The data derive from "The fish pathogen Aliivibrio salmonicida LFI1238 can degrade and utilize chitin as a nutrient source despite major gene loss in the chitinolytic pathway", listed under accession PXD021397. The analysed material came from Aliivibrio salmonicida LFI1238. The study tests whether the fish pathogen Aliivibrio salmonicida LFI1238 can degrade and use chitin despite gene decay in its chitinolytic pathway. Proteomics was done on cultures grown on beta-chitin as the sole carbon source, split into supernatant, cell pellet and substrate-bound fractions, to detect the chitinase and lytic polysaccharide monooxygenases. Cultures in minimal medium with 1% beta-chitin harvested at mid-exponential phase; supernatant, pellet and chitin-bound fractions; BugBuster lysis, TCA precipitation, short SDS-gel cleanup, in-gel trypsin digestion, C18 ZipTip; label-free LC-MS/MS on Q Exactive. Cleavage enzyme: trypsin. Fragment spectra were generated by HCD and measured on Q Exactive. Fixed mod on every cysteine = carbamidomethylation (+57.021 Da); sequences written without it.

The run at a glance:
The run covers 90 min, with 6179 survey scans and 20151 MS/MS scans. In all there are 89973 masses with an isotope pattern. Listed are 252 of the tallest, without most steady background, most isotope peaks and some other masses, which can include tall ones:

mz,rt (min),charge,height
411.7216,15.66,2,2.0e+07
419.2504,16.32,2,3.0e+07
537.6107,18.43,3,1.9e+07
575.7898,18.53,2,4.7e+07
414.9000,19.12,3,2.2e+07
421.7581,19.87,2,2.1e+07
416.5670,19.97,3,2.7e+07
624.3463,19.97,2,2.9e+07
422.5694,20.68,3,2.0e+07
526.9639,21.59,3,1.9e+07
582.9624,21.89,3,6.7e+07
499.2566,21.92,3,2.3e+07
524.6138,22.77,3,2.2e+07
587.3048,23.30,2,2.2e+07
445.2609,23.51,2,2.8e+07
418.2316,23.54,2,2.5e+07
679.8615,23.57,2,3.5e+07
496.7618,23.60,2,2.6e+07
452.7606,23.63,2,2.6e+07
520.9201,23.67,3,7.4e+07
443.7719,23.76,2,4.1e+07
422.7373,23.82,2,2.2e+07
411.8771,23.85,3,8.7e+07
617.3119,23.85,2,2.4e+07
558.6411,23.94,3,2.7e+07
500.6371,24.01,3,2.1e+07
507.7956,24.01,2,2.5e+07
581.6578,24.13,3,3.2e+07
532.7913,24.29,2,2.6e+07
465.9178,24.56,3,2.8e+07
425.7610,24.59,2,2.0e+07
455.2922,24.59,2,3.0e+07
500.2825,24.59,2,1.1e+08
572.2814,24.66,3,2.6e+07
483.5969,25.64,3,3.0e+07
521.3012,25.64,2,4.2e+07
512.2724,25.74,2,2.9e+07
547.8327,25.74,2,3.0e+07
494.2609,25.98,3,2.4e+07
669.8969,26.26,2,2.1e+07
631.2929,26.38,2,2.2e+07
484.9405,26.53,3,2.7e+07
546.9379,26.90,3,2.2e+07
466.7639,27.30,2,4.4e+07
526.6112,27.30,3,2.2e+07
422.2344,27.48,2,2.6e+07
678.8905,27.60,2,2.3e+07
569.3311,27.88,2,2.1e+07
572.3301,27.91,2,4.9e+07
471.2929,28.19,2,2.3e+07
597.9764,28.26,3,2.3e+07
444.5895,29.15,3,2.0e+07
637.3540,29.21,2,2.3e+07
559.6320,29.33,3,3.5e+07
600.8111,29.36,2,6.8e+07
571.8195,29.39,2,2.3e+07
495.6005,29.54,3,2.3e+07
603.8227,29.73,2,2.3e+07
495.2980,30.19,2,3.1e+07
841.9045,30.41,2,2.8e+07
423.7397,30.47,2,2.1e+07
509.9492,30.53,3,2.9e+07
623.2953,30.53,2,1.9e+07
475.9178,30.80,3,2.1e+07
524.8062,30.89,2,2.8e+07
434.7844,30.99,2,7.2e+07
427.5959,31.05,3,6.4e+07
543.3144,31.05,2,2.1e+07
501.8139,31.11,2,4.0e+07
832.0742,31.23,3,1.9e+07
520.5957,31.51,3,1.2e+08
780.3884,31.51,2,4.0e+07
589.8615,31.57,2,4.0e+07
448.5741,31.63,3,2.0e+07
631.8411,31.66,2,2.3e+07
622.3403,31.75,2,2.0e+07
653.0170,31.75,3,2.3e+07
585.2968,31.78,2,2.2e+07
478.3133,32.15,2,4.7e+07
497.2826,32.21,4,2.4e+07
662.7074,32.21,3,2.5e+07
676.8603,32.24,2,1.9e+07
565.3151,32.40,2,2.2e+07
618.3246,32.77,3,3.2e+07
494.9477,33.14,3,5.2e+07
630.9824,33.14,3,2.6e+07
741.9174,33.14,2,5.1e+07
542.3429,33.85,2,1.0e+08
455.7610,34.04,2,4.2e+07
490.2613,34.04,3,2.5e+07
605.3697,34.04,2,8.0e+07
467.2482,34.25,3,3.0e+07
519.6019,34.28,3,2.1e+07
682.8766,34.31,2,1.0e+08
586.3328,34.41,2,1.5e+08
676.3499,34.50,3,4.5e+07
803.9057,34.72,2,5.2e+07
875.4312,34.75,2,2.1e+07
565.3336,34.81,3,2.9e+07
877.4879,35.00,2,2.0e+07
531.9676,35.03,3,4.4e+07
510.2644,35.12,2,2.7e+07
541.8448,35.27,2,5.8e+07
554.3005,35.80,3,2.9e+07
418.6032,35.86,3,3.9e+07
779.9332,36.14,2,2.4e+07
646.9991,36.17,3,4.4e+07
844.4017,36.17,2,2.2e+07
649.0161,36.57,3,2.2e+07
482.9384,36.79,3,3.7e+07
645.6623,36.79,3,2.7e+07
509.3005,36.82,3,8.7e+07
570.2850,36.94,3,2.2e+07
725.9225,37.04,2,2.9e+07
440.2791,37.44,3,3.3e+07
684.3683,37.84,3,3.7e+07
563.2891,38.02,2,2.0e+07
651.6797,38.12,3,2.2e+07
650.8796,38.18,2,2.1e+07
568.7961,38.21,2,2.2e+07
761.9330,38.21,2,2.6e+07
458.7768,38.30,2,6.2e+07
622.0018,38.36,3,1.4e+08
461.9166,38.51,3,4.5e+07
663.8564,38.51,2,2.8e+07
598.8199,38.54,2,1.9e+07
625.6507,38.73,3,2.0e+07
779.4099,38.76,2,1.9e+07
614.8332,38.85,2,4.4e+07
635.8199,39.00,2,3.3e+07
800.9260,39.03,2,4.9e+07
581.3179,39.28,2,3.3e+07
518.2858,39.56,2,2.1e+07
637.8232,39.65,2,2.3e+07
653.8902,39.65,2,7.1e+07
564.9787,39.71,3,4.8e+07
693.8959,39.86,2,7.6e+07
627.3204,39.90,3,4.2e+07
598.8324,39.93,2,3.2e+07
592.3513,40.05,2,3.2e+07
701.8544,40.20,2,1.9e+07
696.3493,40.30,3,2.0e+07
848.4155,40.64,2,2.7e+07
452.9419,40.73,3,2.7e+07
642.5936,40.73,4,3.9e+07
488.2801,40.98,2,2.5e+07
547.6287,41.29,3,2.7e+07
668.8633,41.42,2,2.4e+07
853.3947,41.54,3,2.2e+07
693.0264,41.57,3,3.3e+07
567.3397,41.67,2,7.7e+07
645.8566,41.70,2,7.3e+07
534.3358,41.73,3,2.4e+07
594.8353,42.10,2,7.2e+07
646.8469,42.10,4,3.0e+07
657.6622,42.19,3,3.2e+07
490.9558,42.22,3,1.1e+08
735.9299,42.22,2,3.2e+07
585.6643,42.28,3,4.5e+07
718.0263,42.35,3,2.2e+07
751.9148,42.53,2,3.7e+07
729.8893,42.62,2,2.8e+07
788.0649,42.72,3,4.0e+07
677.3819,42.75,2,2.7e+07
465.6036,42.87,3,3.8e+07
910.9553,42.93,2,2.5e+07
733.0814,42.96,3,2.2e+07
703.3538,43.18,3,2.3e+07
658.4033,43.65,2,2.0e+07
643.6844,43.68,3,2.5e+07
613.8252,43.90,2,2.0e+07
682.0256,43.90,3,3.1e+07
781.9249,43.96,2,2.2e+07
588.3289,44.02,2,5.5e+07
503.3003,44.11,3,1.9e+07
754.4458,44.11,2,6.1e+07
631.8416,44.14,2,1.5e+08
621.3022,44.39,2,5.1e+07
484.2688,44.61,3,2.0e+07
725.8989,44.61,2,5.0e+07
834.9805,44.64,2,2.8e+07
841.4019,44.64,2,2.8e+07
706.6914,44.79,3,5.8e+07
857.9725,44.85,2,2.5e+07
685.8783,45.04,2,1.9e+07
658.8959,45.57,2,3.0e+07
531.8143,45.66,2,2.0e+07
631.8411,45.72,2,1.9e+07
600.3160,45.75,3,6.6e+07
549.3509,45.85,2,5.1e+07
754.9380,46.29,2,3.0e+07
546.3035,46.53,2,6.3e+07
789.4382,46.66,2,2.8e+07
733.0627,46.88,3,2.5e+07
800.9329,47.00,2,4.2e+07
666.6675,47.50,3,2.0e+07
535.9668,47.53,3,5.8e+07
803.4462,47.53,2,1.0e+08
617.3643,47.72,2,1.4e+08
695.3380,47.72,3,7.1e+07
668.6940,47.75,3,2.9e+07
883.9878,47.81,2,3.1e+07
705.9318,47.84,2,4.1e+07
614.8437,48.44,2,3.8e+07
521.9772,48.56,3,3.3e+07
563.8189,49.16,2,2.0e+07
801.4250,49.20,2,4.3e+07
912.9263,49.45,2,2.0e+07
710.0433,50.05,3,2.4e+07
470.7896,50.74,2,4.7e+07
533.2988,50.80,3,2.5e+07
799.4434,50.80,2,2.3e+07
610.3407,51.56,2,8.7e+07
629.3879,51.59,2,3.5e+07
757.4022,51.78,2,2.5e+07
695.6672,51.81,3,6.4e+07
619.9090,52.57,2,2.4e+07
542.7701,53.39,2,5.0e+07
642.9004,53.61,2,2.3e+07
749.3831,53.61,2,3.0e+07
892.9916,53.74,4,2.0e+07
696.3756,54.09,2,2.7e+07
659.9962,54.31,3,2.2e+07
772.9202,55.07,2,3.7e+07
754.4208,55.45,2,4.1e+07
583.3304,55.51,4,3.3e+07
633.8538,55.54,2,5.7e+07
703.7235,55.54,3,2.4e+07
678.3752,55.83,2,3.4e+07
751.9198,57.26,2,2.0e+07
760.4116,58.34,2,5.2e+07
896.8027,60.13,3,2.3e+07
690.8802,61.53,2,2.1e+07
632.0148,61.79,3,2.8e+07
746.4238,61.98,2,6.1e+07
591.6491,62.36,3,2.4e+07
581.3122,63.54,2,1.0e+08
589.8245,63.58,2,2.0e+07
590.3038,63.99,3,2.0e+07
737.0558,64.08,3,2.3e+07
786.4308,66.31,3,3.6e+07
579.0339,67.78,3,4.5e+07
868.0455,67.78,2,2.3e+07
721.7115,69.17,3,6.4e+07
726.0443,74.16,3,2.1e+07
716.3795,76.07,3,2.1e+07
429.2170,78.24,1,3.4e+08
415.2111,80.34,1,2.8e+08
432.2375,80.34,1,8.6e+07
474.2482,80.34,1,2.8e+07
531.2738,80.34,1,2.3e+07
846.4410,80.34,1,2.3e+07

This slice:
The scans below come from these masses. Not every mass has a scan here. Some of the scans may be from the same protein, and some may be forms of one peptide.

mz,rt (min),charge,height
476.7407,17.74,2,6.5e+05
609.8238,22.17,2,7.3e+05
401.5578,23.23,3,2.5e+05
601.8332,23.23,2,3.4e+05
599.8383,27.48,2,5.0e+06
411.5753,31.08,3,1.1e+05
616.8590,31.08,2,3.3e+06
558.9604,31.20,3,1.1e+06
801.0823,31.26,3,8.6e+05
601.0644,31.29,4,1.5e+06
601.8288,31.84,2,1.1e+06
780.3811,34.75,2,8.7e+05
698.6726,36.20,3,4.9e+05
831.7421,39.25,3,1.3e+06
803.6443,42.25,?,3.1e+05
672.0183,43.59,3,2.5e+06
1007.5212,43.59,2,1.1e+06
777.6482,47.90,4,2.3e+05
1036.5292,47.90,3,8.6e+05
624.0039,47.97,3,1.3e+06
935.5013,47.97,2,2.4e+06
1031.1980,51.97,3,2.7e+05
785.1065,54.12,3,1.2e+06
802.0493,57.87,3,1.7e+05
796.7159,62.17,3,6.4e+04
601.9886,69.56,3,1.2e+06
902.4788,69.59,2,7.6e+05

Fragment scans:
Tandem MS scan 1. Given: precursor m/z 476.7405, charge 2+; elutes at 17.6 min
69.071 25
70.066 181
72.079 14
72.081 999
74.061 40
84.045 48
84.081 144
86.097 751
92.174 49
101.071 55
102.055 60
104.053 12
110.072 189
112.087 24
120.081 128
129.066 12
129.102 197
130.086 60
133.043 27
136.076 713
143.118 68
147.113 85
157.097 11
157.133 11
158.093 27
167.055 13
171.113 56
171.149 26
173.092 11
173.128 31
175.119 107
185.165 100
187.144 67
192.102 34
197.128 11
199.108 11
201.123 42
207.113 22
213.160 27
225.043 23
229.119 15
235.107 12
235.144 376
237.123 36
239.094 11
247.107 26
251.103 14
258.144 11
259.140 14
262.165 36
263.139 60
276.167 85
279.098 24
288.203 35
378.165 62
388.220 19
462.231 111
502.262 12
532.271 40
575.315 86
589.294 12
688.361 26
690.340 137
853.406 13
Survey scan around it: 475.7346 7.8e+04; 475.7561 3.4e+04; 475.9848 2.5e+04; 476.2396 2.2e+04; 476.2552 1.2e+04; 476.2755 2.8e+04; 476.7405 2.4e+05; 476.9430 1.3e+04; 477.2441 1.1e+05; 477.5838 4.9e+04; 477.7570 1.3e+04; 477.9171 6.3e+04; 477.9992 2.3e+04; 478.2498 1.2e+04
Fragment matches:
72.08: V immonium
74.06: T immonium
84.05: E-H2O immonium
86.10: L/I immonium
102.06: E immonium
112.09: R-NH3 immonium
136.08: Y immonium
143.12: LG-CO internal
158.09: y1-NH3+
171.11: LG internal
175.12: y1+
201.12: DL-CO internal
229.12: DL internal
235.14: a2+
251.10: YD-CO internal
259.14: y2-NH3+
263.14: b2+
276.17: y2+
279.10: YD internal
378.17: b3+
462.23: y4+
575.32: y5+
690.34: y6+
853.41: y7+
Peptide: VYDLGETR
Confidence: secure
Other candidates: nothing close
Source protein: DNA-directed RNA polymerase subunit beta (rpoB, B6ENR3)

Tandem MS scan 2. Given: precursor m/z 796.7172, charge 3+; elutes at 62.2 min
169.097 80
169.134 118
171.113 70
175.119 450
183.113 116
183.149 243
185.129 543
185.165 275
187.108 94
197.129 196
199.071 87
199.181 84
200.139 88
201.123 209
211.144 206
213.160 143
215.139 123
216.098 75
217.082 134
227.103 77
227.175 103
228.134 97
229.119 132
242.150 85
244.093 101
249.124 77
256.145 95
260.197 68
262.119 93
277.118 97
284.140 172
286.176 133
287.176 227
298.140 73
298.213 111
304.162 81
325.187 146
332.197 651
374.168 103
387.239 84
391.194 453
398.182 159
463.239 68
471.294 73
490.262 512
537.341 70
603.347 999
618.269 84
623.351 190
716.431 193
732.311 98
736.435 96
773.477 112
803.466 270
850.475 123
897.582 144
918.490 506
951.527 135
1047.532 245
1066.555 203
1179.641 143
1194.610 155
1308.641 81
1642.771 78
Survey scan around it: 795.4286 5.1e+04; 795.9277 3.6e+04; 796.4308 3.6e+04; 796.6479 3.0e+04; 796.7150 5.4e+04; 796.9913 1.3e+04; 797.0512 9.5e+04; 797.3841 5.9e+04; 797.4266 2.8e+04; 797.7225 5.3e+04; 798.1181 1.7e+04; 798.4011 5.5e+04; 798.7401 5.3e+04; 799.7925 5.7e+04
Fragment matches:
169.10: VS-H2O internal
175.12: y1+
183.11: SI-H2O internal
185.13: b2+
185.17: LV-CO internal
187.11: VS internal
199.07: SE-H2O internal
199.18: IL-CO internal
201.12: SI internal
213.16: LV internal
217.08: SE internal
227.18: IL internal
249.12: FE-CO internal
256.15: PW-CO internal
262.12: NF internal
277.12: FE internal
284.14: PW internal
304.16: y2+
332.20: b3+
374.17: y3-NH3+
391.19: y3+
398.18: PWN internal
463.24: b4+
490.26: y4+
603.35: y5+
618.27: PWNGY internal
716.43: y6+
732.31: PWNGYN internal
803.47: y7+
918.49: y8+
1047.53: y9+
1194.61: y10+
1308.64: y11+
1642.77: y14+
Peptide: IAFMPWNGYNFEDSILVSER
Confidence: secure
Other candidates: nothing close
Source protein: DNA-directed RNA polymerase subunit beta (rpoB, B6ENR3)

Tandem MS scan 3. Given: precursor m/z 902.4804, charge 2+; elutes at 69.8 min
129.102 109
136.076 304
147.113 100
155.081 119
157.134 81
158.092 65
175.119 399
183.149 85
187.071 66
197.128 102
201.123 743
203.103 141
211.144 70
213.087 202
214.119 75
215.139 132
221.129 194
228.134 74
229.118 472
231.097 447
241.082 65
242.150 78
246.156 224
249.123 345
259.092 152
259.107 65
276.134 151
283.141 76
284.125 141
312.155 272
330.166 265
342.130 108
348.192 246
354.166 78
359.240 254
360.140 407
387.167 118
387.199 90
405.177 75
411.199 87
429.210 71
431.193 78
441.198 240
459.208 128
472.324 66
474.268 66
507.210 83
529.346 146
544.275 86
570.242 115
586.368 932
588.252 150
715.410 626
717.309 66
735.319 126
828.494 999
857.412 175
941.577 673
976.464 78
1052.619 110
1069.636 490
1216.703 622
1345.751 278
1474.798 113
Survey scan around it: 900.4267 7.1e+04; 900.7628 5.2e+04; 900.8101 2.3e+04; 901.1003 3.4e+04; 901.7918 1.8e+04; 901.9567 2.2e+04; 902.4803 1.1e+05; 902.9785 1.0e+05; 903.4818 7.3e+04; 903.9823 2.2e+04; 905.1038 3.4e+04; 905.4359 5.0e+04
Fragment matches:
158.09: y1-NH3+
175.12: y1+
187.07: EG internal
197.13: IT-H2O internal
201.12: a2+
203.10: TE-CO internal
213.09: TE-H2O internal
215.14: IT internal
228.13: GGL internal
229.12: b2+
231.10: TE internal
241.08: EE-H2O internal
242.15: QI internal
246.16: y2+
259.09: EE internal
276.13: FQ internal
312.16: b3-H2O+
330.17: b3+
342.13: TEE-H2O internal
359.24: y3+
360.14: TEE internal
387.17: EFQ-H2O internal
405.18: EFQ internal
441.20: b4-H2O+
459.21: b4+
472.32: y4+
507.21: TEEF internal
529.35: y5+
570.24: b5-H2O+
586.37: y6+
588.25: b5+
715.41: y7+
717.31: b6-H2O+
735.32: b6+
828.49: y8+
941.58: y9+
976.46: b8+
1052.62: y10-NH3+
1069.64: y10+
1216.70: y11+
1345.75: y12+
1474.80: y13+
Peptide: DITEEFQILEGGLLAR
Confidence: secure
Other candidates: nothing close
Source protein: DNA-directed RNA polymerase subunit beta (rpoB, B6ENR3)

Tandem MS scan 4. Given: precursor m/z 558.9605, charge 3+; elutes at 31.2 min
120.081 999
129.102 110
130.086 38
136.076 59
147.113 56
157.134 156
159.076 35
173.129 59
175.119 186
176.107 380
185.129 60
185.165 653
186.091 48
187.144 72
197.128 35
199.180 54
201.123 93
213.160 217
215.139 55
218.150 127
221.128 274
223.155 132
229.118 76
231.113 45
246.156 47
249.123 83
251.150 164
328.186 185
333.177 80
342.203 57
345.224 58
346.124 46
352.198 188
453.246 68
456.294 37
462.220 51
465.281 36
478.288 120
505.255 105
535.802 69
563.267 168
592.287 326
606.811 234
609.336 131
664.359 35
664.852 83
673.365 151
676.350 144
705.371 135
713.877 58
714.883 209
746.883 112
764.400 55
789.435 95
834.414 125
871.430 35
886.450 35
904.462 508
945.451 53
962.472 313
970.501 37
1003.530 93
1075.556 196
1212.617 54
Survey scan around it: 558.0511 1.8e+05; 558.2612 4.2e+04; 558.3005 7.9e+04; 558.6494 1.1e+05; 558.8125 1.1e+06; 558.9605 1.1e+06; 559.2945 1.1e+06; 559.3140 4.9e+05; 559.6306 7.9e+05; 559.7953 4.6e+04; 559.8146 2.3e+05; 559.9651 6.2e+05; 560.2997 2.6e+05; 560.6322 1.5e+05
Fragment matches:
120.08: F immonium
175.12: y1+
221.13: a2+
231.11: b2-H2O+
246.16: y2+
249.12: b2+
345.22: y3+
352.20: TIH internal
453.25: TTIH internal
465.28: TIHI internal
505.26: y4+
592.29: y5+
606.81: y10++
705.37: y6+
713.88: y12++
764.40: y13++
834.41: y7+
945.45: y8-NH3+
962.47: y8+
970.50: b8+
1075.56: y9+
1212.62: y10+
Peptide: FTTIHIQELSCVAR
Confidence: secure
Other candidates: nothing close
Source protein: DNA-directed RNA polymerase subunit beta (rpoB, B6ENR3)
Probably co-isolated: IVDLLTEDAK [z=2] - y1+ 147.11, b2+ 213.16, y2+ 218.15, b3+ 328.19, y3+ 333.18, y4+ 462.22, y5+ 563.27, y6+ 676.35, y7+ 789.44, y8+ 904.46, y9+ 1003.53

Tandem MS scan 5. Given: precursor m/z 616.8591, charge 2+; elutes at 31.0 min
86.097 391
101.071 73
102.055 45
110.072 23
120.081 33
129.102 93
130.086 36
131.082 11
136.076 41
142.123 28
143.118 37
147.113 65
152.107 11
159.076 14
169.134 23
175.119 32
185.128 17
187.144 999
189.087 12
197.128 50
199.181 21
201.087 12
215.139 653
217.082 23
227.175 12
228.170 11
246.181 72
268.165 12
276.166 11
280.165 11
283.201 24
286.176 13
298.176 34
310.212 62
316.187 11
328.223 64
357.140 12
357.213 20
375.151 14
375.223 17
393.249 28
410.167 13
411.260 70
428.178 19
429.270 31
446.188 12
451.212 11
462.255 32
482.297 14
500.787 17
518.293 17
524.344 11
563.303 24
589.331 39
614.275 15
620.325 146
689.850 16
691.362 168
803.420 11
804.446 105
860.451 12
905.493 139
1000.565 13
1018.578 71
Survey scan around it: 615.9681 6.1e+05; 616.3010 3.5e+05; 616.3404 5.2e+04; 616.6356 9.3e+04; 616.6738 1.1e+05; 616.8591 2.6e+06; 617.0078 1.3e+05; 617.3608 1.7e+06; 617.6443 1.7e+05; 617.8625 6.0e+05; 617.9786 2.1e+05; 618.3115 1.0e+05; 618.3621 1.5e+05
Fragment matches:
86.10: L/I immonium
102.06: E immonium
129.10: y1-H2O+
130.09: y1-NH3+
131.08: GT-CO internal
147.11: y1+
159.08: GT internal
185.13: LA internal
187.14: a2+
189.09: TS internal
197.13: b2-H2O+
199.18: LL-CO internal
215.14: b2+
217.08: SE internal
227.18: LL internal
228.17: y2-H2O+
246.18: y2+
268.17: TLA-H2O internal
286.18: TLA internal
310.21: b3-H2O+
328.22: b3+
357.21: y3-H2O+
375.15: GTSE internal
375.22: y3+
411.26: b4-H2O+
429.27: b4+
462.26: y4+
500.79: y10-H2O++
524.34: b5-H2O+
563.30: y5+
620.33: y6+
691.36: y7+
804.45: y8+
905.49: y9+
1000.57: y10-H2O+
1018.58: y10+
Peptide: TLLTLAGTSEVK
Confidence: secure
Other candidates: nothing close
Source protein: DNA-directed RNA polymerase subunit beta (rpoB, B6ENR3)
Probably co-isolated: RFM(ox)YLEEGDVAEITR [z=3] - y1+ 175.12, y2+ 276.17, b3+ 451.21, y4+ 518.29, y5+ 589.33, b4+ 614.28, y7+ 803.42, y8+ 860.45

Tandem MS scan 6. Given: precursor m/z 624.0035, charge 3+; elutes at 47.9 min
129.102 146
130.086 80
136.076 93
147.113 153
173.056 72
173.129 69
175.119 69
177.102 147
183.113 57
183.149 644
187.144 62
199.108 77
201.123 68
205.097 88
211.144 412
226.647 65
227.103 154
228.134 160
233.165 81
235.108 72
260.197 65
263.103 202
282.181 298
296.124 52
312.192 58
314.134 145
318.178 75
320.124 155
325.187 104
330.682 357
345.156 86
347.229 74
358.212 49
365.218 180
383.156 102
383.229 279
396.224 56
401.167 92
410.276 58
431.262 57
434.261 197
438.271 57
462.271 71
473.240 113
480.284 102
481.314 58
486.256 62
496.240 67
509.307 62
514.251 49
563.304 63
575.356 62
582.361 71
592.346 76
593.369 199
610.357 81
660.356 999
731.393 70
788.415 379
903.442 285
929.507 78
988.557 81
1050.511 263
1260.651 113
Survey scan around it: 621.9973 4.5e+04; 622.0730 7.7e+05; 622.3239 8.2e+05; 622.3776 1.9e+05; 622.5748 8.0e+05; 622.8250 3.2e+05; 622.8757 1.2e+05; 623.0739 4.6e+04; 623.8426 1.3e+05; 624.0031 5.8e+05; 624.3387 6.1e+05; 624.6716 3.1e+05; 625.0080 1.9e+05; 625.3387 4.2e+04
Fragment matches:
129.10: y1-H2O+
130.09: y1-NH3+
147.11: y1+
173.06: DG internal
173.13: SI-CO internal
183.11: SI-H2O internal
183.15: LP-CO internal
199.11: TP internal
201.12: SI internal
211.14: LP internal
227.10: PE internal
228.13: b3+
235.11: FD-CO internal
260.20: y2+
263.10: FD internal
282.18: PIA internal
296.12: PES-H2O internal
312.19: TPI internal
314.13: PES internal
320.12: FDG internal
325.19: b4+
330.68: y6++
347.23: y3+
358.21: PIF internal
383.23: PIAT internal
401.17: PESS internal
410.28: a5+
434.26: y4+
438.27: b5+
473.24: PIFD internal
480.28: PIATP internal
481.31: a6+
509.31: b6+
514.25: PESSI internal
563.30: y5+
582.36: a7+
592.35: b7-H2O+
593.37: PIATPI internal
610.36: b7+
660.36: y6+
731.39: y7+
788.42: y8+
903.44: y9+
1050.51: y10+
1260.65: y12+
Peptide: GGLPIATPIFDGAPESSIK
Confidence: secure
Other candidates: nothing close
Source protein: DNA-directed RNA polymerase subunit beta (rpoB, B6ENR3)

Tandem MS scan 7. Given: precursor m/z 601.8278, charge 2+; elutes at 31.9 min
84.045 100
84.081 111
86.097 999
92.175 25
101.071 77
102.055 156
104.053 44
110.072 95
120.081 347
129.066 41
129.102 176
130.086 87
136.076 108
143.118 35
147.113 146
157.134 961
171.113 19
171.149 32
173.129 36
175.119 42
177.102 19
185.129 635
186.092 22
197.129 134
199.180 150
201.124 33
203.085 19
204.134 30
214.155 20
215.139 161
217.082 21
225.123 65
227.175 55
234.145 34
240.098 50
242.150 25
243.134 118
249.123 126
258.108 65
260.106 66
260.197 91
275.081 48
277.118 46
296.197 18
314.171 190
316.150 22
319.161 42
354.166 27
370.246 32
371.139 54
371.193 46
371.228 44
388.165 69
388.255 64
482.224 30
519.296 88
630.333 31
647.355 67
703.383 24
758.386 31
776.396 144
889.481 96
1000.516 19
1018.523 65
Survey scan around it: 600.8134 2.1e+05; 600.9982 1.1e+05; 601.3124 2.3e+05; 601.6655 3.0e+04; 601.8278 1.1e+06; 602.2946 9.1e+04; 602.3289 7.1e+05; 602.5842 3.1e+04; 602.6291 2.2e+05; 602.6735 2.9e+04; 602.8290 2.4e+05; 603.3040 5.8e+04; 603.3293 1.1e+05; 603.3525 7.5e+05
Fragment matches:
84.05: E-H2O immonium
84.08: K-NH3 immonium
86.10: L/I immonium
101.07: Q immonium
102.06: E immonium
104.05: M immonium
129.10: y1-H2O+
130.09: y1-NH3+
147.11: y1+
157.13: a2+
185.13: b2+
214.16: QL-CO internal
215.14: LE-CO internal
225.12: LE-H2O internal
240.10: EQ-H2O internal
242.15: QL internal
243.13: LE internal
258.11: EQ internal
260.11: QM internal
260.20: y2+
314.17: b3+
370.25: y3-H2O+
371.19: IEQ internal
371.23: y3-NH3+
388.17: QMQ internal
388.26: y3+
519.30: y4+
630.33: y5-NH3+
647.36: y5+
758.39: y6-H2O+
776.40: y6+
889.48: y7+
1000.52: y8-H2O+
1018.52: y8+
Peptide: ALEIEQMQLK
Confidence: secure
Other candidates: nothing close
Source protein: DNA-directed RNA polymerase subunit beta (rpoB, B6ENR3)

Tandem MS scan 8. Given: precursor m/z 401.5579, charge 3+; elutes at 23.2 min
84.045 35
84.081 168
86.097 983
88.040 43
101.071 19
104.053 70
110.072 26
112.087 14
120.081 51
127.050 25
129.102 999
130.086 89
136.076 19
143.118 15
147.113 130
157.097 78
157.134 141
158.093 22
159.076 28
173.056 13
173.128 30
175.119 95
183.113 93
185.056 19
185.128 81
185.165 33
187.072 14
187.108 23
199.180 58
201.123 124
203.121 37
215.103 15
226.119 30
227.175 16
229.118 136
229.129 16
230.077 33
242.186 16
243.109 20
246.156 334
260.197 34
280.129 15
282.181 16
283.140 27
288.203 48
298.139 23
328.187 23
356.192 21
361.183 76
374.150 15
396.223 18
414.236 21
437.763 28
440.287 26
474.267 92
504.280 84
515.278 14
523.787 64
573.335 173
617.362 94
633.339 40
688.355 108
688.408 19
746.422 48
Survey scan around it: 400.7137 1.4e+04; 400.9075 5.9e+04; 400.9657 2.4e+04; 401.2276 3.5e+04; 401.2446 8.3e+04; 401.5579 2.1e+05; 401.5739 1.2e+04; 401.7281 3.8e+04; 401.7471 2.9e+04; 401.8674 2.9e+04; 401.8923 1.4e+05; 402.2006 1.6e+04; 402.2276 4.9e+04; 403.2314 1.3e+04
Fragment matches:
84.05: Q-NH3 immonium
84.08: K-NH3 immonium
86.10: L/I immonium
88.04: D immonium
101.07: Q immonium
104.05: M immonium
129.10: a2+
130.09: y1-NH3+
147.11: y1+
157.10: b2+
173.06: GD internal
242.19: y2-H2O+
243.11: NQ internal
260.20: y2+
356.19: LNQ internal
374.15: NQM internal
414.24: GDKL internal
437.76: y7++
515.28: y9-NH3++
523.79: y9++
633.34: y5+
746.42: y6+
Peptide: GVGDKLNQMLK
Confidence: secure
Other candidates: nothing close
Source protein: DNA-directed RNA polymerase subunit beta (rpoB, B6ENR3)
Probably co-isolated: LDVLDAR [z=2] - y1+ 175.12, b2+ 229.12, y2+ 246.16, b3+ 328.19, y3+ 361.18, y4+ 474.27, y5+ 573.34

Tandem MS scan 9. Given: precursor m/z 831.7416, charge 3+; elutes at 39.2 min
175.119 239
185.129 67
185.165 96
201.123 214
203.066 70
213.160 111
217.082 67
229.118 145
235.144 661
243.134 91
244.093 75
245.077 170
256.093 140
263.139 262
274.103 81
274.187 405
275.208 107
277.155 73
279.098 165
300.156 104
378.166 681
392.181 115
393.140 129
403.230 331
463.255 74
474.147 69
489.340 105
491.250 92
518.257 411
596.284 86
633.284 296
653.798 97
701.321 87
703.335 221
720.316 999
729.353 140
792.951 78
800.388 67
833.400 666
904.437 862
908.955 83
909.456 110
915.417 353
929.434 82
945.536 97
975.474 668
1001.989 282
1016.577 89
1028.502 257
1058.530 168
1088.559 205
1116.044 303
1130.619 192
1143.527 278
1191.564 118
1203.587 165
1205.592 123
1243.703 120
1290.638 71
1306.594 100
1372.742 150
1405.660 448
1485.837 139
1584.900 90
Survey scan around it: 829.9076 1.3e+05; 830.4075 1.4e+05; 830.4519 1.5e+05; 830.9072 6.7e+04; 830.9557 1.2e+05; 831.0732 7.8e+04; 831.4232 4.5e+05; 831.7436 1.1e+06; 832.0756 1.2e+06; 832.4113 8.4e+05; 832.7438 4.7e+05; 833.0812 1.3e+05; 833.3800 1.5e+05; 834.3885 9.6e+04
Against scan 1, the neutral mass is about 1540.74 Da heavier. Recurring here: scan 1's b2+, b3+ and y1+.
Fragment matches:
175.12: y1+
185.13: IA internal
201.12: LS internal
203.07: SD internal
217.08: DE-CO internal
229.12: DL internal
235.14: a2+
245.08: DE internal
263.14: b2+
274.19: y2+
279.10: YD internal
300.16: LGE internal
378.17: b3+
392.18: YDL internal
403.23: y3+
463.26: a4+
491.25: b4+
518.26: y4+
596.28: b10++
633.28: y5+
703.34: b12++
720.32: y6+
833.40: y7+
904.44: y8+
908.96: y16++
909.46: y16++ M+1
975.47: y9+
1001.99: y18++
1058.53: y19++
1088.56: y10+
1116.04: y20++
1191.56: b10+
1203.59: y11+
1290.64: b11+
1405.66: b12+
Peptide: VYDLGETRQEVDIAALSDDEVR
Confidence: secure
Other candidates: nothing close
Source protein: DNA-directed RNA polymerase subunit beta (rpoB, B6ENR3)
Probably co-isolated: ASDENDYIVIELNANNEVTIKK [z=3] - b3+ 274.10, y2+ 275.21, y4+ 489.34, y8+ 945.54, y9+ 1016.58, y10+ 1130.62, y11+ 1243.70, y12+ 1372.74, y13+ 1485.84, y14+ 1584.90

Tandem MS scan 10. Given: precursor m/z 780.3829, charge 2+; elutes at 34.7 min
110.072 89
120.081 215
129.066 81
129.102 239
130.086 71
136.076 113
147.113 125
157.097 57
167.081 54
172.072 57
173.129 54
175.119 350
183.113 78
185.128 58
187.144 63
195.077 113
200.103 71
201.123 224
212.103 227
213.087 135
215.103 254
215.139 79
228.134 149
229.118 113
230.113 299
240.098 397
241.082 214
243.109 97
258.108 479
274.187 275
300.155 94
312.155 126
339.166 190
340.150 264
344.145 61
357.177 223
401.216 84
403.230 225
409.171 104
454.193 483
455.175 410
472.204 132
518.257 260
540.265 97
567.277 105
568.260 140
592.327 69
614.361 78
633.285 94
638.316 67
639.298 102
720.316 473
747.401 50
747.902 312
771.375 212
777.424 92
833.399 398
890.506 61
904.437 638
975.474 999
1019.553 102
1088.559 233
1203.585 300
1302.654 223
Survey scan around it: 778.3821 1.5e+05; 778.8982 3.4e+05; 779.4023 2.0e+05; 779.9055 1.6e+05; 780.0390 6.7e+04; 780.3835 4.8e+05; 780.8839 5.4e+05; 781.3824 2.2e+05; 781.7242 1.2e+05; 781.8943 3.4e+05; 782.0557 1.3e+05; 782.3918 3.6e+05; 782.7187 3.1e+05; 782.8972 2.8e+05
Relative to scan 9, the neutral mass is about 933.45 Da lighter. The peaks in common include that scan's y4+, y5+, y6+, y7+, y8+, y9+, y10+ and y11+. Moved by the same mass: scan 9's b10+ to 258.11 (b2+ here), b11+ to 357.18 (b3+ here), b12+ to 472.20 (b4+ here).
Fragment matches:
173.13: LS-CO internal
175.12: y1+
183.11: LS-H2O internal
185.13: IA internal
201.12: LS internal
215.10: VD internal
229.12: EV internal
230.11: a2+
240.10: b2-H2O+
241.08: b2-NH3+
258.11: b2+
274.19: y2+
300.16: DIA internal
339.17: b3-H2O+
340.15: b3-NH3+
344.15: EVD internal
357.18: b3+
403.23: y3+
454.19: b4-H2O+
455.18: b4-NH3+
472.20: b4+
518.26: y4+
567.28: b5-H2O+
568.26: b5-NH3+
633.29: y5+
638.32: b6-H2O+
639.30: b6-NH3+
720.32: y6+
771.38: precursor-H2O++
833.40: y7+
904.44: y8+
975.47: y9+
1088.56: y10+
1203.59: y11+
1302.65: y12+
Peptide: QEVDIAALSDDEVR
Confidence: secure
Other candidates: nothing close
Source protein: DNA-directed RNA polymerase subunit beta (rpoB, B6ENR3)

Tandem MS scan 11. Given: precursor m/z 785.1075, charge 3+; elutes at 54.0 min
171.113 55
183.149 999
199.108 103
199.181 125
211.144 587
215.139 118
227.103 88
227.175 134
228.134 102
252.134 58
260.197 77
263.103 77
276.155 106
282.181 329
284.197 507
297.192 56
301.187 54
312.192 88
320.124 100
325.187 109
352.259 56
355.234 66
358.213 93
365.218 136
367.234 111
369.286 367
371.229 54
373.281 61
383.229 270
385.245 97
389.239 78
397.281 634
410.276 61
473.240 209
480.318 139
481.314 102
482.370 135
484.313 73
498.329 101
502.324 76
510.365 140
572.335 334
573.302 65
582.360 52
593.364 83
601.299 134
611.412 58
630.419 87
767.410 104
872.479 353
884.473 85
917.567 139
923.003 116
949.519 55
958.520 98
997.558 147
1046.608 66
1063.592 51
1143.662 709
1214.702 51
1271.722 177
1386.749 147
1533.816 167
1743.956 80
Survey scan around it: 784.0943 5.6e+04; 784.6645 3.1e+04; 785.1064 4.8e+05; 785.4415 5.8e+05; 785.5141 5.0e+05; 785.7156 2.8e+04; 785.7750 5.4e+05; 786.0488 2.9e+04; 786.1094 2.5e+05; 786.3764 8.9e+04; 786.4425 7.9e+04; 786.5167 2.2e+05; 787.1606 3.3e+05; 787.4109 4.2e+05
Compared with scan 6, this peptide measures about 483.31 Da heavier. Shared peaks include scan 6's b3+, b4+ and y2+. Shifted by that mass, divided by the ion's charge: scan 6's y1+ to 630.42 (y5+ here), y4+ to 917.57 (y8+ here), y5+ to 1046.61 (y9+ here), y6+ to 1143.66 (y10+ here), y6++ to 572.34 (y10++ here).
Fragment matches:
228.13: b3+
260.20: y2+
282.18: PIA internal
297.19: a4+
312.19: TPI internal
320.12: FDG internal
325.19: b4+
358.21: PIF internal
371.23: IKE internal
373.28: y3+
383.23: PIAT internal
473.24: PIFD internal
484.31: y4-H2O+
502.32: y4+
572.34: y10++
593.36: PIATPI internal
601.30: PIFDGA internal
630.42: y5+
767.41: y14++
872.48: y16++
917.57: y8+
923.00: y17++
949.52: y18-H2O++
958.52: y18++
1046.61: y9+
1063.59: y20++
1143.66: y10+
1214.70: y11+
1271.72: y12+
1386.75: y13+
1533.82: y14+
1743.96: y16+
Peptide: GGLPIATPIFDGAPESSIKELLK
Confidence: secure
Other candidates: nothing close
Source protein: DNA-directed RNA polymerase subunit beta (rpoB, B6ENR3)

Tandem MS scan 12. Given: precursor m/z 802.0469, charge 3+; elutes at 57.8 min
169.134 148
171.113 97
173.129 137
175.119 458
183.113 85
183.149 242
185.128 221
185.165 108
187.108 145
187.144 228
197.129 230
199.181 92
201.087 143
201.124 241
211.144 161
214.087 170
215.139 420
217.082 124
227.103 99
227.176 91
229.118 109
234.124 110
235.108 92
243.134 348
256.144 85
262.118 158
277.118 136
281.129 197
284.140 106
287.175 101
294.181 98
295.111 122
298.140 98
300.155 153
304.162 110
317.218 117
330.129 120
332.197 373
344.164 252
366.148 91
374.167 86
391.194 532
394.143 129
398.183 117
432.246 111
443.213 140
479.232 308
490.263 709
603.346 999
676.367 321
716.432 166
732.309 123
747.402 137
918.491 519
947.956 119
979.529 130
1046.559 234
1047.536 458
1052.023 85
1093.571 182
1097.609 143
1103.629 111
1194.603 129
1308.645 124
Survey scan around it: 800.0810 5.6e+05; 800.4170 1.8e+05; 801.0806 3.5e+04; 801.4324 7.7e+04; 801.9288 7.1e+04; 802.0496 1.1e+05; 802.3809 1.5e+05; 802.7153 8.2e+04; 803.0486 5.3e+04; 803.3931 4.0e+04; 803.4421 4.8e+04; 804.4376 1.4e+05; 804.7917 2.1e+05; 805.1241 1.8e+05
Against scan 2, this peptide measures about 15.99 Da heavier. Shared peaks include scan 2's y3+, y4+, y5+, y6+, y8+, y9+, y10+ and y11+. Shifted by that mass: that scan's b4+ to 479.23.
Fragment matches:
173.13: SI-CO internal
175.12: y1+
183.11: SI-H2O internal
185.13: b2+
187.11: VS internal
199.18: IL-CO internal
201.12: SI internal
217.08: SE internal
227.18: IL internal
234.12: NF-CO internal
256.14: PW-CO internal
262.12: NF internal
277.12: FE internal
284.14: PW internal
295.11: FM(ox) internal
304.16: y2+
332.20: b3+
366.15: AFM(ox) internal
374.17: y3-NH3+
391.19: y3+
398.18: PWN internal
479.23: b4+
490.26: y4+
603.35: y5+
716.43: y6+
732.31: PWNGYN internal
918.49: y8+
1047.54: y9+
1194.60: y10+
1308.65: y11+
Peptide: IAFM(ox)PWNGYNFEDSILVSER
Confidence: secure
Other candidates: nothing close
Source protein: DNA-directed RNA polymerase subunit beta (rpoB, B6ENR3)

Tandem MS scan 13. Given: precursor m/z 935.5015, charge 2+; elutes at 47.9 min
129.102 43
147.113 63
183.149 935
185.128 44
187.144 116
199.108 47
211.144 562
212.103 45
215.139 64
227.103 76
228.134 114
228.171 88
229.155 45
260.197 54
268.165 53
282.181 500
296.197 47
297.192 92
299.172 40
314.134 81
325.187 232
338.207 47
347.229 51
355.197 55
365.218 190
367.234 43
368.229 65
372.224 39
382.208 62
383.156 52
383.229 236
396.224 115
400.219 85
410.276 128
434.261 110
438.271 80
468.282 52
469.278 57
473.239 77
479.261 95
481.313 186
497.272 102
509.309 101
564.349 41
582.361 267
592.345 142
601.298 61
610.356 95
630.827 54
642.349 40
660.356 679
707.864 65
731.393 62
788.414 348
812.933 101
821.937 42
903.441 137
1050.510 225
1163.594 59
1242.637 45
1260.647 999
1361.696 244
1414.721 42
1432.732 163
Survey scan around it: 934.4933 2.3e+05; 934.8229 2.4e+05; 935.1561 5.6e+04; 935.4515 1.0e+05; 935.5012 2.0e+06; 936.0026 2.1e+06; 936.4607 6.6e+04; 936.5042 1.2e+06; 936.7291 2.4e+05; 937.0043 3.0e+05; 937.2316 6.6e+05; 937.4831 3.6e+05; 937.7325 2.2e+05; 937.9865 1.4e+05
The same neutral mass as scan 6, in a different charge state and at about the same time. Recurring here: scan 6's y3+, y4+, y6+, y7+, y8+, y9+, y10+ and y12+.
Fragment matches:
129.10: y1-H2O+
147.11: y1+
183.15: LP-CO internal
185.13: IA internal
199.11: TP internal
211.14: LP internal
227.10: PE internal
228.13: b3+
260.20: y2+
268.17: GLP internal
282.18: PIA internal
297.19: a4+
314.13: PES internal
325.19: b4+
347.23: y3+
383.23: PIAT internal
410.28: a5+
434.26: y4+
438.27: b5+
473.24: PIFD internal
481.31: a6+
509.31: b6+
582.36: a7+
592.35: b7-H2O+
601.30: PIFDGA internal
610.36: b7+
630.83: y12++
642.35: y6-H2O+
660.36: y6+
707.86: y14-H2O++
731.39: y7+
788.41: y8+
812.93: y16-H2O++
821.94: y16++
903.44: y9+
1050.51: y10+
1163.59: y11+
1242.64: y12-H2O+
1260.65: y12+
1361.70: y13+
1414.72: y14-H2O+
1432.73: y14+
Peptide: GGLPIATPIFDGAPESSIK
Confidence: secure
Other candidates: nothing close
Source protein: DNA-directed RNA polymerase subunit beta (rpoB, B6ENR3)

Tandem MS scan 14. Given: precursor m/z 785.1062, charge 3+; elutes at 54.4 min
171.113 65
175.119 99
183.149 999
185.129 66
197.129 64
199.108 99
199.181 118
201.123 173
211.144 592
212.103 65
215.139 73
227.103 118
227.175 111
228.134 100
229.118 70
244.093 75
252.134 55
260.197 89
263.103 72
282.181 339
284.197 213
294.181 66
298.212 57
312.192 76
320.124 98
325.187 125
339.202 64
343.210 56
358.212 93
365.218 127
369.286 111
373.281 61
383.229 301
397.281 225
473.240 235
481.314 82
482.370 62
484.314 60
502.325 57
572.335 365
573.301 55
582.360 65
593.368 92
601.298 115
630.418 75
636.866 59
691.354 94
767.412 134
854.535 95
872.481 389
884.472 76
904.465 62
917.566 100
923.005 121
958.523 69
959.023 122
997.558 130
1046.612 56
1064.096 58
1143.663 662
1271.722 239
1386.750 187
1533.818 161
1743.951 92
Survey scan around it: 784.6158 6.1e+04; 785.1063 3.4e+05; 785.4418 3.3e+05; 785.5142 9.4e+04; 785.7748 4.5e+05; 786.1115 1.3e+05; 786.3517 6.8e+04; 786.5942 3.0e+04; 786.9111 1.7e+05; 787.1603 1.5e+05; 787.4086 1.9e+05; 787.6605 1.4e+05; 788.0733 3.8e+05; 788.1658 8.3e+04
Same precursor as scan 11 and at about the same time. The peaks in common include that scan's y12+, y13+, y14+, y14++, y16+, y16++, y17++ and y18++.
Fragment matches:
228.13: b3+
244.09: DGA internal
260.20: y2+
282.18: PIA internal
294.18: TPI-H2O internal
312.19: TPI internal
320.12: FDG internal
325.19: b4+
358.21: PIF internal
373.28: y3+
383.23: PIAT internal
473.24: PIFD internal
484.31: y4-H2O+
502.33: y4+
572.34: y10++
593.37: PIATPI internal
601.30: PIFDGA internal
630.42: y5+
767.41: y14++
872.48: y16++
917.57: y8+
923.01: y17++
958.52: y18++
959.02: y18++ M+1
1046.61: y9+
1143.66: y10+
1271.72: y12+
1386.75: y13+
1533.82: y14+
1743.95: y16+
Peptide: GGLPIATPIFDGAPESSIKELLK
Confidence: secure
Other candidates: nothing close
Source protein: DNA-directed RNA polymerase subunit beta (rpoB, B6ENR3)

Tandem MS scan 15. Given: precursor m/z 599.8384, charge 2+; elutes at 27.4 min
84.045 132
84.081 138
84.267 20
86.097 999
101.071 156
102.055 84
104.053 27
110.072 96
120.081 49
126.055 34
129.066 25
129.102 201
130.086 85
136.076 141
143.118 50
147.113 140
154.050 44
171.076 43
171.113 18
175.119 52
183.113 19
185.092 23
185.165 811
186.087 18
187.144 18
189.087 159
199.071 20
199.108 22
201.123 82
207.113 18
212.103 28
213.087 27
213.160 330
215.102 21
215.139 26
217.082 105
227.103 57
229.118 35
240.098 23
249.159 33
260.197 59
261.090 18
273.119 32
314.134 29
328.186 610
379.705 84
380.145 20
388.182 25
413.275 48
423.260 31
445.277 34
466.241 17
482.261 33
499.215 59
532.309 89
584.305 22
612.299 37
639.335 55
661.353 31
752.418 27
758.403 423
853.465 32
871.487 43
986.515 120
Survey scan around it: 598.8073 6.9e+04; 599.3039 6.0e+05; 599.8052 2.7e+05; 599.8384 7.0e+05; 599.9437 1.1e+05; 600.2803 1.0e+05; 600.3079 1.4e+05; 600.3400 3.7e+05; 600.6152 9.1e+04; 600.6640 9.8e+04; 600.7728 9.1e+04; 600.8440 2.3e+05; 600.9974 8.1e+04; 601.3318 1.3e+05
Fragment matches:
84.05: E-H2O immonium
84.08: K-NH3 immonium
86.10: L/I immonium
101.07: Q immonium
102.06: E immonium
129.10: y1-H2O+
130.09: y1-NH3+
147.11: y1+
185.17: a2+
186.09: GQ internal
189.09: ES-CO internal
199.07: ES-H2O internal
199.11: PE-CO internal
201.12: DL-CO internal
213.16: b2+
215.10: VD internal
217.08: ES internal
227.10: PE internal
229.12: DL internal
260.20: y2+
273.12: SGQ internal
314.13: PES internal
328.19: b3+
379.71: y7++
423.26: b4-H2O+
445.28: y4+
499.22: PESGQ internal
532.31: y5+
612.30: PESGQL internal
661.35: y6+
758.40: y7+
871.49: y8+
986.52: y9+
Peptide: LVDLPESGQLK
Confidence: secure
Other candidates: nothing close
Source protein: DNA-directed RNA polymerase subunit beta (rpoB, B6ENR3)

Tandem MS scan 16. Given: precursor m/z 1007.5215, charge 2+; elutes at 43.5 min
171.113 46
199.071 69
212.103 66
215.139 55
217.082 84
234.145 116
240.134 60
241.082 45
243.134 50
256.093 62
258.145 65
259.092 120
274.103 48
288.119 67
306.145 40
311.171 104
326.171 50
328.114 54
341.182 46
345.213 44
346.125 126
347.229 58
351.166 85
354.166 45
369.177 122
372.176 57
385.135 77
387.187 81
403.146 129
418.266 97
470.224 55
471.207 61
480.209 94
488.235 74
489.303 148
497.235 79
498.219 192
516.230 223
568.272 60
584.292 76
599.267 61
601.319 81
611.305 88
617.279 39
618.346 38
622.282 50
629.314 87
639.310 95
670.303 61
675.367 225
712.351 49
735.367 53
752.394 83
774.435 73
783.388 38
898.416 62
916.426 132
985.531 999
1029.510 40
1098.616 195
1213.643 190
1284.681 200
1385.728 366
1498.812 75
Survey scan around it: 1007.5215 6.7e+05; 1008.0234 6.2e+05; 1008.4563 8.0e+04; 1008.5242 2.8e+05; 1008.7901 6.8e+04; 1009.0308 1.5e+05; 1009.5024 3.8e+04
Fragment matches:
171.11: b2+
199.07: SE-H2O internal
212.10: PN internal
215.14: IT internal
217.08: SE internal
234.15: y2+
240.13: b3-H2O+
241.08: EE-H2O internal
243.13: EI internal
256.09: GSE-H2O internal
258.15: b3+
259.09: EE internal
274.10: GSE internal
288.12: TAD internal
311.17: PNV internal
326.17: DIP internal
328.11: SEE-H2O internal
346.13: SEE internal
347.23: y3+
354.17: EEI-H2O internal
369.18: b4-H2O+
372.18: EEI internal
387.19: b4+
403.15: GSEE internal
418.27: y4+
488.24: a5+
489.30: y5+
497.24: PNVGE internal
498.22: b5-H2O+
516.23: b5+
568.27: PNVGEA internal
601.32: y6-NH3+
611.31: b6-H2O+
618.35: y6+
629.31: b6+
675.37: y7+
712.35: b7-H2O+
774.44: y8+
783.39: b8-H2O+
898.42: b9-H2O+
916.43: b9+
985.53: y10+
1029.51: b10+
1098.62: y11+
1213.64: y12+
1284.68: y13+
1385.73: y14+
1498.81: y15+
Peptide: LGSEEITADIPNVGEAALSK
Confidence: secure
Other candidates: nothing close
Source protein: DNA-directed RNA polymerase subunit beta (rpoB, B6ENR3)

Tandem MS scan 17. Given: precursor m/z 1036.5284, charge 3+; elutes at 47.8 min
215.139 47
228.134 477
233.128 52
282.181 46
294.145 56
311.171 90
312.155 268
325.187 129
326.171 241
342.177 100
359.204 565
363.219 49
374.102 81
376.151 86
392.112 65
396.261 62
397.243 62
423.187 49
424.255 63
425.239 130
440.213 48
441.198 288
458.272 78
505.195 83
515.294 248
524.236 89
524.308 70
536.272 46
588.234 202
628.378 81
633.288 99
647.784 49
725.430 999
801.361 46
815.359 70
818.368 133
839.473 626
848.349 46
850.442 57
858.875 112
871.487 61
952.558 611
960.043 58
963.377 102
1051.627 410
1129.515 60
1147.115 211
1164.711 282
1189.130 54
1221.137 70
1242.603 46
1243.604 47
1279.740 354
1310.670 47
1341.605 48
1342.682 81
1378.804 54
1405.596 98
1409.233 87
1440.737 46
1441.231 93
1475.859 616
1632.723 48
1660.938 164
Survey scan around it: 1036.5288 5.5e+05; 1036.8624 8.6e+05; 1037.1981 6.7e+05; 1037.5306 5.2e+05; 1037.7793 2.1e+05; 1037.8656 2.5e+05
Fragment matches:
228.13: b2+
311.17: NPV internal
312.16: PVD internal
325.19: b3+
326.17: PVE internal
342.18: y3-NH3+
359.20: y3+
363.22: y7++
374.10: EDM(ox)-H2O internal
376.15: PYD internal
392.11: EDM(ox) internal
396.26: a4+
424.26: b4+
425.24: PVDI internal
440.21: NPVE internal
441.20: PVED internal
458.27: y4+
505.20: PYDE internal
515.29: y5+
524.31: PVDIV internal
536.27: b5-NH3+
588.23: PVEDM(ox) internal
628.38: y6+
633.29: PYDEK internal
725.43: y7+
815.36: b7+
839.47: y8+
952.56: y9+
1051.63: y10+
1147.12: y21++
1164.71: y11+
1279.74: y12+
1378.80: y13+
1440.74: y26++
1441.23: y26++ M+1
1475.86: y14+
1632.72: b14+
1660.94: y16+
Peptide: INPVEDM(ox)PYDEKGQPVDIVLNPLGVPSR
Confidence: secure
Other candidates: nothing close
Source protein: DNA-directed RNA polymerase subunit beta (rpoB, B6ENR3)

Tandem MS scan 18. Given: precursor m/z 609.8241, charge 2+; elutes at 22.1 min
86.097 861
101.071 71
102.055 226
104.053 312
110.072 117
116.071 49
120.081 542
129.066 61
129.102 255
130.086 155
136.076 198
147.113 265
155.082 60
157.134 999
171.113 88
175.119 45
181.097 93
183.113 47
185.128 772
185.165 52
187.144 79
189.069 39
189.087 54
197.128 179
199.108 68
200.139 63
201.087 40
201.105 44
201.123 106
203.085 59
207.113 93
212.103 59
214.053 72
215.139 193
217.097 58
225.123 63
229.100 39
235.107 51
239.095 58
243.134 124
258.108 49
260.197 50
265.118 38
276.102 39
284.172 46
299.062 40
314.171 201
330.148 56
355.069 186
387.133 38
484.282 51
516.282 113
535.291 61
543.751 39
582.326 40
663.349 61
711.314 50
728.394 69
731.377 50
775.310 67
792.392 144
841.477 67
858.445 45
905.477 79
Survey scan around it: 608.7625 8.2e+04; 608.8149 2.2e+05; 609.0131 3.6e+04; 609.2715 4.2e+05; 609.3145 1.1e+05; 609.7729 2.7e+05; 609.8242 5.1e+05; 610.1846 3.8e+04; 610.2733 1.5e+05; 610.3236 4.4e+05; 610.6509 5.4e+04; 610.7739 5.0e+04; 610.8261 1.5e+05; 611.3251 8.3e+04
Against scan 7, the neutral mass is about 15.99 Da heavier. The peaks in common include that scan's b2+, b3+, y1+ and y2+. Shifted by that mass: scan 7's y4+ to 535.29, y5+ to 663.35, y6+ to 792.39, y7+ to 905.48.
Fragment matches:
86.10: L/I immonium
101.07: Q immonium
102.06: E immonium
104.05: M immonium
129.10: y1-H2O+
130.09: y1-NH3+
147.11: y1+
157.13: a2+
185.13: b2+
215.14: LE-CO internal
225.12: LE-H2O internal
243.13: LE internal
258.11: EQ internal
260.20: y2+
276.10: QM(ox) internal
314.17: b3+
535.29: y4+
663.35: y5+
728.39: y6-CH4SO+
792.39: y6+
841.48: y7-CH4SO+
905.48: y7+
Peptide: ALEIEQM(ox)QLK
Confidence: secure
Other candidates: nothing close
Source protein: DNA-directed RNA polymerase subunit beta (rpoB, B6ENR3)

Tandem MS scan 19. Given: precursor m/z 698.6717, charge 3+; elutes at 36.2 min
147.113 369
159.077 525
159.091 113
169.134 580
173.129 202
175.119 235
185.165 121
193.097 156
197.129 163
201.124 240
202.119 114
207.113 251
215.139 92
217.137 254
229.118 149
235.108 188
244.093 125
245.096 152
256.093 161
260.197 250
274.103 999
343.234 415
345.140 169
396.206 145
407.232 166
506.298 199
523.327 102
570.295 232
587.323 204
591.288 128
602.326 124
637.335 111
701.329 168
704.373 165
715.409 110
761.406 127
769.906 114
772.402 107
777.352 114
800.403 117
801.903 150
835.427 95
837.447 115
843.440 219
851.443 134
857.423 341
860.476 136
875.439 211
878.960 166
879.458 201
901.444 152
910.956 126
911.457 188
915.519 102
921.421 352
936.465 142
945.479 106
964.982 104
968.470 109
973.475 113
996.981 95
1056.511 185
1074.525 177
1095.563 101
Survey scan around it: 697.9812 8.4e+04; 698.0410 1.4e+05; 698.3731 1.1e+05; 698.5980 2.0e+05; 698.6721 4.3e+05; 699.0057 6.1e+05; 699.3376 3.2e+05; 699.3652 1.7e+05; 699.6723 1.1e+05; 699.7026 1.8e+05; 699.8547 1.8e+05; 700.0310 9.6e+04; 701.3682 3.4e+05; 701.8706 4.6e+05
Fragment matches:
147.11: y1+
159.08: b2+
244.09: GDA internal
256.09: b3-H2O+
260.20: y2+
274.10: b3+
345.14: b4+
407.23: y3+
506.30: y4-CH4SO+
570.30: y4+
637.34: y5-CH4SO+
701.33: y5+
769.91: y13-CH4SO++
777.35: b7+
800.40: y6-CH4SO+
801.90: y13++
843.44: y14-CH4SO++
857.42: y7-CH4SO+
875.44: y14++
878.96: y15-CH4SO++
879.46: y15-CH4SO++ M+1
910.96: y15++
911.46: y15++ M+1
921.42: y7+
936.47: y16-CH4SO++
945.48: a9+
964.98: y17-CH4SO++
968.47: y16++
973.48: b9+
996.98: y17++
1056.51: b10-H2O+
1074.53: b10+
Peptide: TGDAFERPVTVGYMYM(ox)LK
Confidence: secure
Other candidates: nothing close
Source protein: DNA-directed RNA polymerase subunit beta (rpoB, B6ENR3)
Probably co-isolated: LMPLHQDLFVEANPM(ox)PVK [z=3] - y3+ 343.23, y5+ 587.32, y7+ 772.40, y8+ 901.44, b9+ 1095.56

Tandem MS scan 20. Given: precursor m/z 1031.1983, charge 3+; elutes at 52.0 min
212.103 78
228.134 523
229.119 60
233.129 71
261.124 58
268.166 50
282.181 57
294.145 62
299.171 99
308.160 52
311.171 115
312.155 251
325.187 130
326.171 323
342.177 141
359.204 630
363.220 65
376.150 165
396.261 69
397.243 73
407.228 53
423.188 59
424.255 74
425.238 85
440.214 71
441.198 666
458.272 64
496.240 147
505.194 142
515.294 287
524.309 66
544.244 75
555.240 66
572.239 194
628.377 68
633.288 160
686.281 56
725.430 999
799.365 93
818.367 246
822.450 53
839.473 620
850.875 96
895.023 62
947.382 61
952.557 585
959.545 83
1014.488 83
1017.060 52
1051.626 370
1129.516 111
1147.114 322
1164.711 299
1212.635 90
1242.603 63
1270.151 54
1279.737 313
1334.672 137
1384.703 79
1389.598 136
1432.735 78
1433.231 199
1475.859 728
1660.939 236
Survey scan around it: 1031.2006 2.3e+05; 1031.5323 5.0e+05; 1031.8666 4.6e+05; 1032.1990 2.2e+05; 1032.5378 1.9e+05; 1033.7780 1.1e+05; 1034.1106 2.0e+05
Relative to scan 17, this peptide measures about 15.99 Da lighter. Shared peaks include scan 17's y8+, y9+, y10+, y11+, y12+, y14+, y16+ and y21++. Moved by the same mass, divided by the ion's charge: scan 17's b7+ to 799.37, y26++ to 1432.74.
Fragment matches:
212.10: NP internal
228.13: b2+
229.12: VE internal
233.13: PY-CO internal
261.12: PY internal
268.17: PLG internal
308.16: b3-NH3+
311.17: NPV internal
312.16: PVD internal
325.19: b3+
326.17: PVE internal
342.18: y3-NH3+
359.20: y3+
363.22: y7++
376.15: PYD internal
396.26: a4+
407.23: b4-NH3+
424.26: b4+
425.24: PVDI internal
440.21: NPVE internal
441.20: PVED internal
458.27: y4+
505.19: PYDE internal
515.29: y5+
524.31: PVDIV internal
572.24: PVEDM internal
628.38: y6+
633.29: PYDEK internal
725.43: y7+
799.37: b7+
822.45: y8-NH3+
839.47: y8+
895.02: y17++
952.56: y9+
959.55: y18++
1017.06: y19++
1051.63: y10+
1147.11: y21++
1164.71: y11+
1212.64: y22++
1270.15: y23++
1279.74: y12+
1334.67: y24++
1432.74: y26++
1433.23: y26++ M+1
1475.86: y14+
1660.94: y16+
Peptide: INPVEDMPYDEKGQPVDIVLNPLGVPSR
Confidence: secure
Other candidates: nothing close
Source protein: DNA-directed RNA polymerase subunit beta (rpoB, B6ENR3)

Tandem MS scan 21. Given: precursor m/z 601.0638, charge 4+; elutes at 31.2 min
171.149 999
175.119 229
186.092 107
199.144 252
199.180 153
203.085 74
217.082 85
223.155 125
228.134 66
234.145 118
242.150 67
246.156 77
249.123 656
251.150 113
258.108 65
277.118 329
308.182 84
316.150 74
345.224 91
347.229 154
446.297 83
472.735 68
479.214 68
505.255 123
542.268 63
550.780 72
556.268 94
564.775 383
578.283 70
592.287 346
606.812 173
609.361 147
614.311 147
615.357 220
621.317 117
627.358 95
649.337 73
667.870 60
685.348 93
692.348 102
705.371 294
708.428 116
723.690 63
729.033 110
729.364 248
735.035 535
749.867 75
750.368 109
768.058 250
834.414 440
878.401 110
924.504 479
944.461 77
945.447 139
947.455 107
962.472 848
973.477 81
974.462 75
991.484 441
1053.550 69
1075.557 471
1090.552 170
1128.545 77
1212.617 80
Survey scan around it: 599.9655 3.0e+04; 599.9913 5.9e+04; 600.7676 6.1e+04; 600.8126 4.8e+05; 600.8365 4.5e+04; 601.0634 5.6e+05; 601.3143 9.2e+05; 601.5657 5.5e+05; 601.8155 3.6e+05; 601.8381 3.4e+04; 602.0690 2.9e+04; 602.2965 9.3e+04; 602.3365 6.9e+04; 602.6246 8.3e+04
Relative to scan 4, the neutral mass is about 726.37 Da heavier. Shared peaks include scan 4's y4+, y5+, y6+, y7+, y8+, y9+, y10+ and y10++.
Fragment matches:
171.15: a2+
175.12: y1+
199.14: b2+
223.16: IH-CO internal
228.13: VQ internal
242.15: IQ internal
246.16: y2+
249.12: FT internal
251.15: IH internal
258.11: QE internal
345.22: y3+
472.74: y8-H2O++
505.26: y4+
592.29: y5+
606.81: y10++
649.34: y16+++
692.35: y17+++
705.37: y6+
735.04: y18+++
768.06: y19+++
834.41: y7+
944.46: y8-H2O+
945.45: y8-NH3+
962.47: y8+
1075.56: y9+
1212.62: y10+
Peptide: VVQEDRFTTIHIQELSCVAR
Confidence: secure
Other candidates: nothing close
Source protein: DNA-directed RNA polymerase subunit beta (rpoB, B6ENR3)
Probably co-isolated: FESEVYVLSK [z=2] - y2+ 234.15, b2+ 277.12, y3+ 347.23, y4+ 446.30, y5+ 609.36, y6+ 708.43, y8+ 924.50, y9+ 1053.55

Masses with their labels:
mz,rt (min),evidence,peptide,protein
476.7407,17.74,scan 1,VYDLGETR,rpoB
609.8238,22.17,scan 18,ALEIEQM(ox)QLK,rpoB
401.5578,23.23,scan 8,GVGDKLNQMLK,rpoB
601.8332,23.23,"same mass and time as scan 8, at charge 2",GVGDKLNQMLK,rpoB
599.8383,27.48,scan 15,LVDLPESGQLK,rpoB
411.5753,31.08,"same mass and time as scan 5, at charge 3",TLLTLAGTSEVK,rpoB
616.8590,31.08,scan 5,TLLTLAGTSEVK,rpoB
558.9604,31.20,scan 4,FTTIHIQELSCVAR,rpoB
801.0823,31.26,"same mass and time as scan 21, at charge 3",VVQEDRFTTIHIQELSCVAR,rpoB
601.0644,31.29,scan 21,VVQEDRFTTIHIQELSCVAR,rpoB
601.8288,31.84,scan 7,ALEIEQMQLK,rpoB
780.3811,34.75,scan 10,QEVDIAALSDDEVR,rpoB
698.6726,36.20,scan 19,TGDAFERPVTVGYMYM(ox)LK,rpoB
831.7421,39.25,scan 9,VYDLGETRQEVDIAALSDDEVR,rpoB
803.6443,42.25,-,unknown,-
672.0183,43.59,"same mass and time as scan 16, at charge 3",LGSEEITADIPNVGEAALSK,rpoB
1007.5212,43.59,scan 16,LGSEEITADIPNVGEAALSK,rpoB
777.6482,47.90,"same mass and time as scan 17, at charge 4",INPVEDM(ox)PYDEKGQPVDIVLNPLGVPSR,rpoB
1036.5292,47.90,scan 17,INPVEDM(ox)PYDEKGQPVDIVLNPLGVPSR,rpoB
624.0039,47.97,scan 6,GGLPIATPIFDGAPESSIK,rpoB
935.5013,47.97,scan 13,GGLPIATPIFDGAPESSIK,rpoB
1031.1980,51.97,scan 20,INPVEDMPYDEKGQPVDIVLNPLGVPSR,rpoB
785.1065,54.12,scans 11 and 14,GGLPIATPIFDGAPESSIKELLK,rpoB
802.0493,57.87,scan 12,IAFM(ox)PWNGYNFEDSILVSER,rpoB
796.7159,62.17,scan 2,IAFMPWNGYNFEDSILVSER,rpoB
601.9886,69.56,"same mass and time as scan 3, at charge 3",DITEEFQILEGGLLAR,rpoB
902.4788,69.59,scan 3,DITEEFQILEGGLLAR,rpoB

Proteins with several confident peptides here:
- Scans 1, 2, 3, 4, 5, 6, 7, 8, 9, 10, 11, 12, 13, 14, 15, 16, 17, 18, 19, 20 and 21: 16 peptides of DNA-directed RNA polymerase subunit beta (rpoB, B6ENR3). These scans cover residues 802-841, 845-864, 945-954, 959-974, 977-988, 1079-1106, 1123-1133, 1148-1169, 1177-1210 and 1216-1233 of its 1342 residues.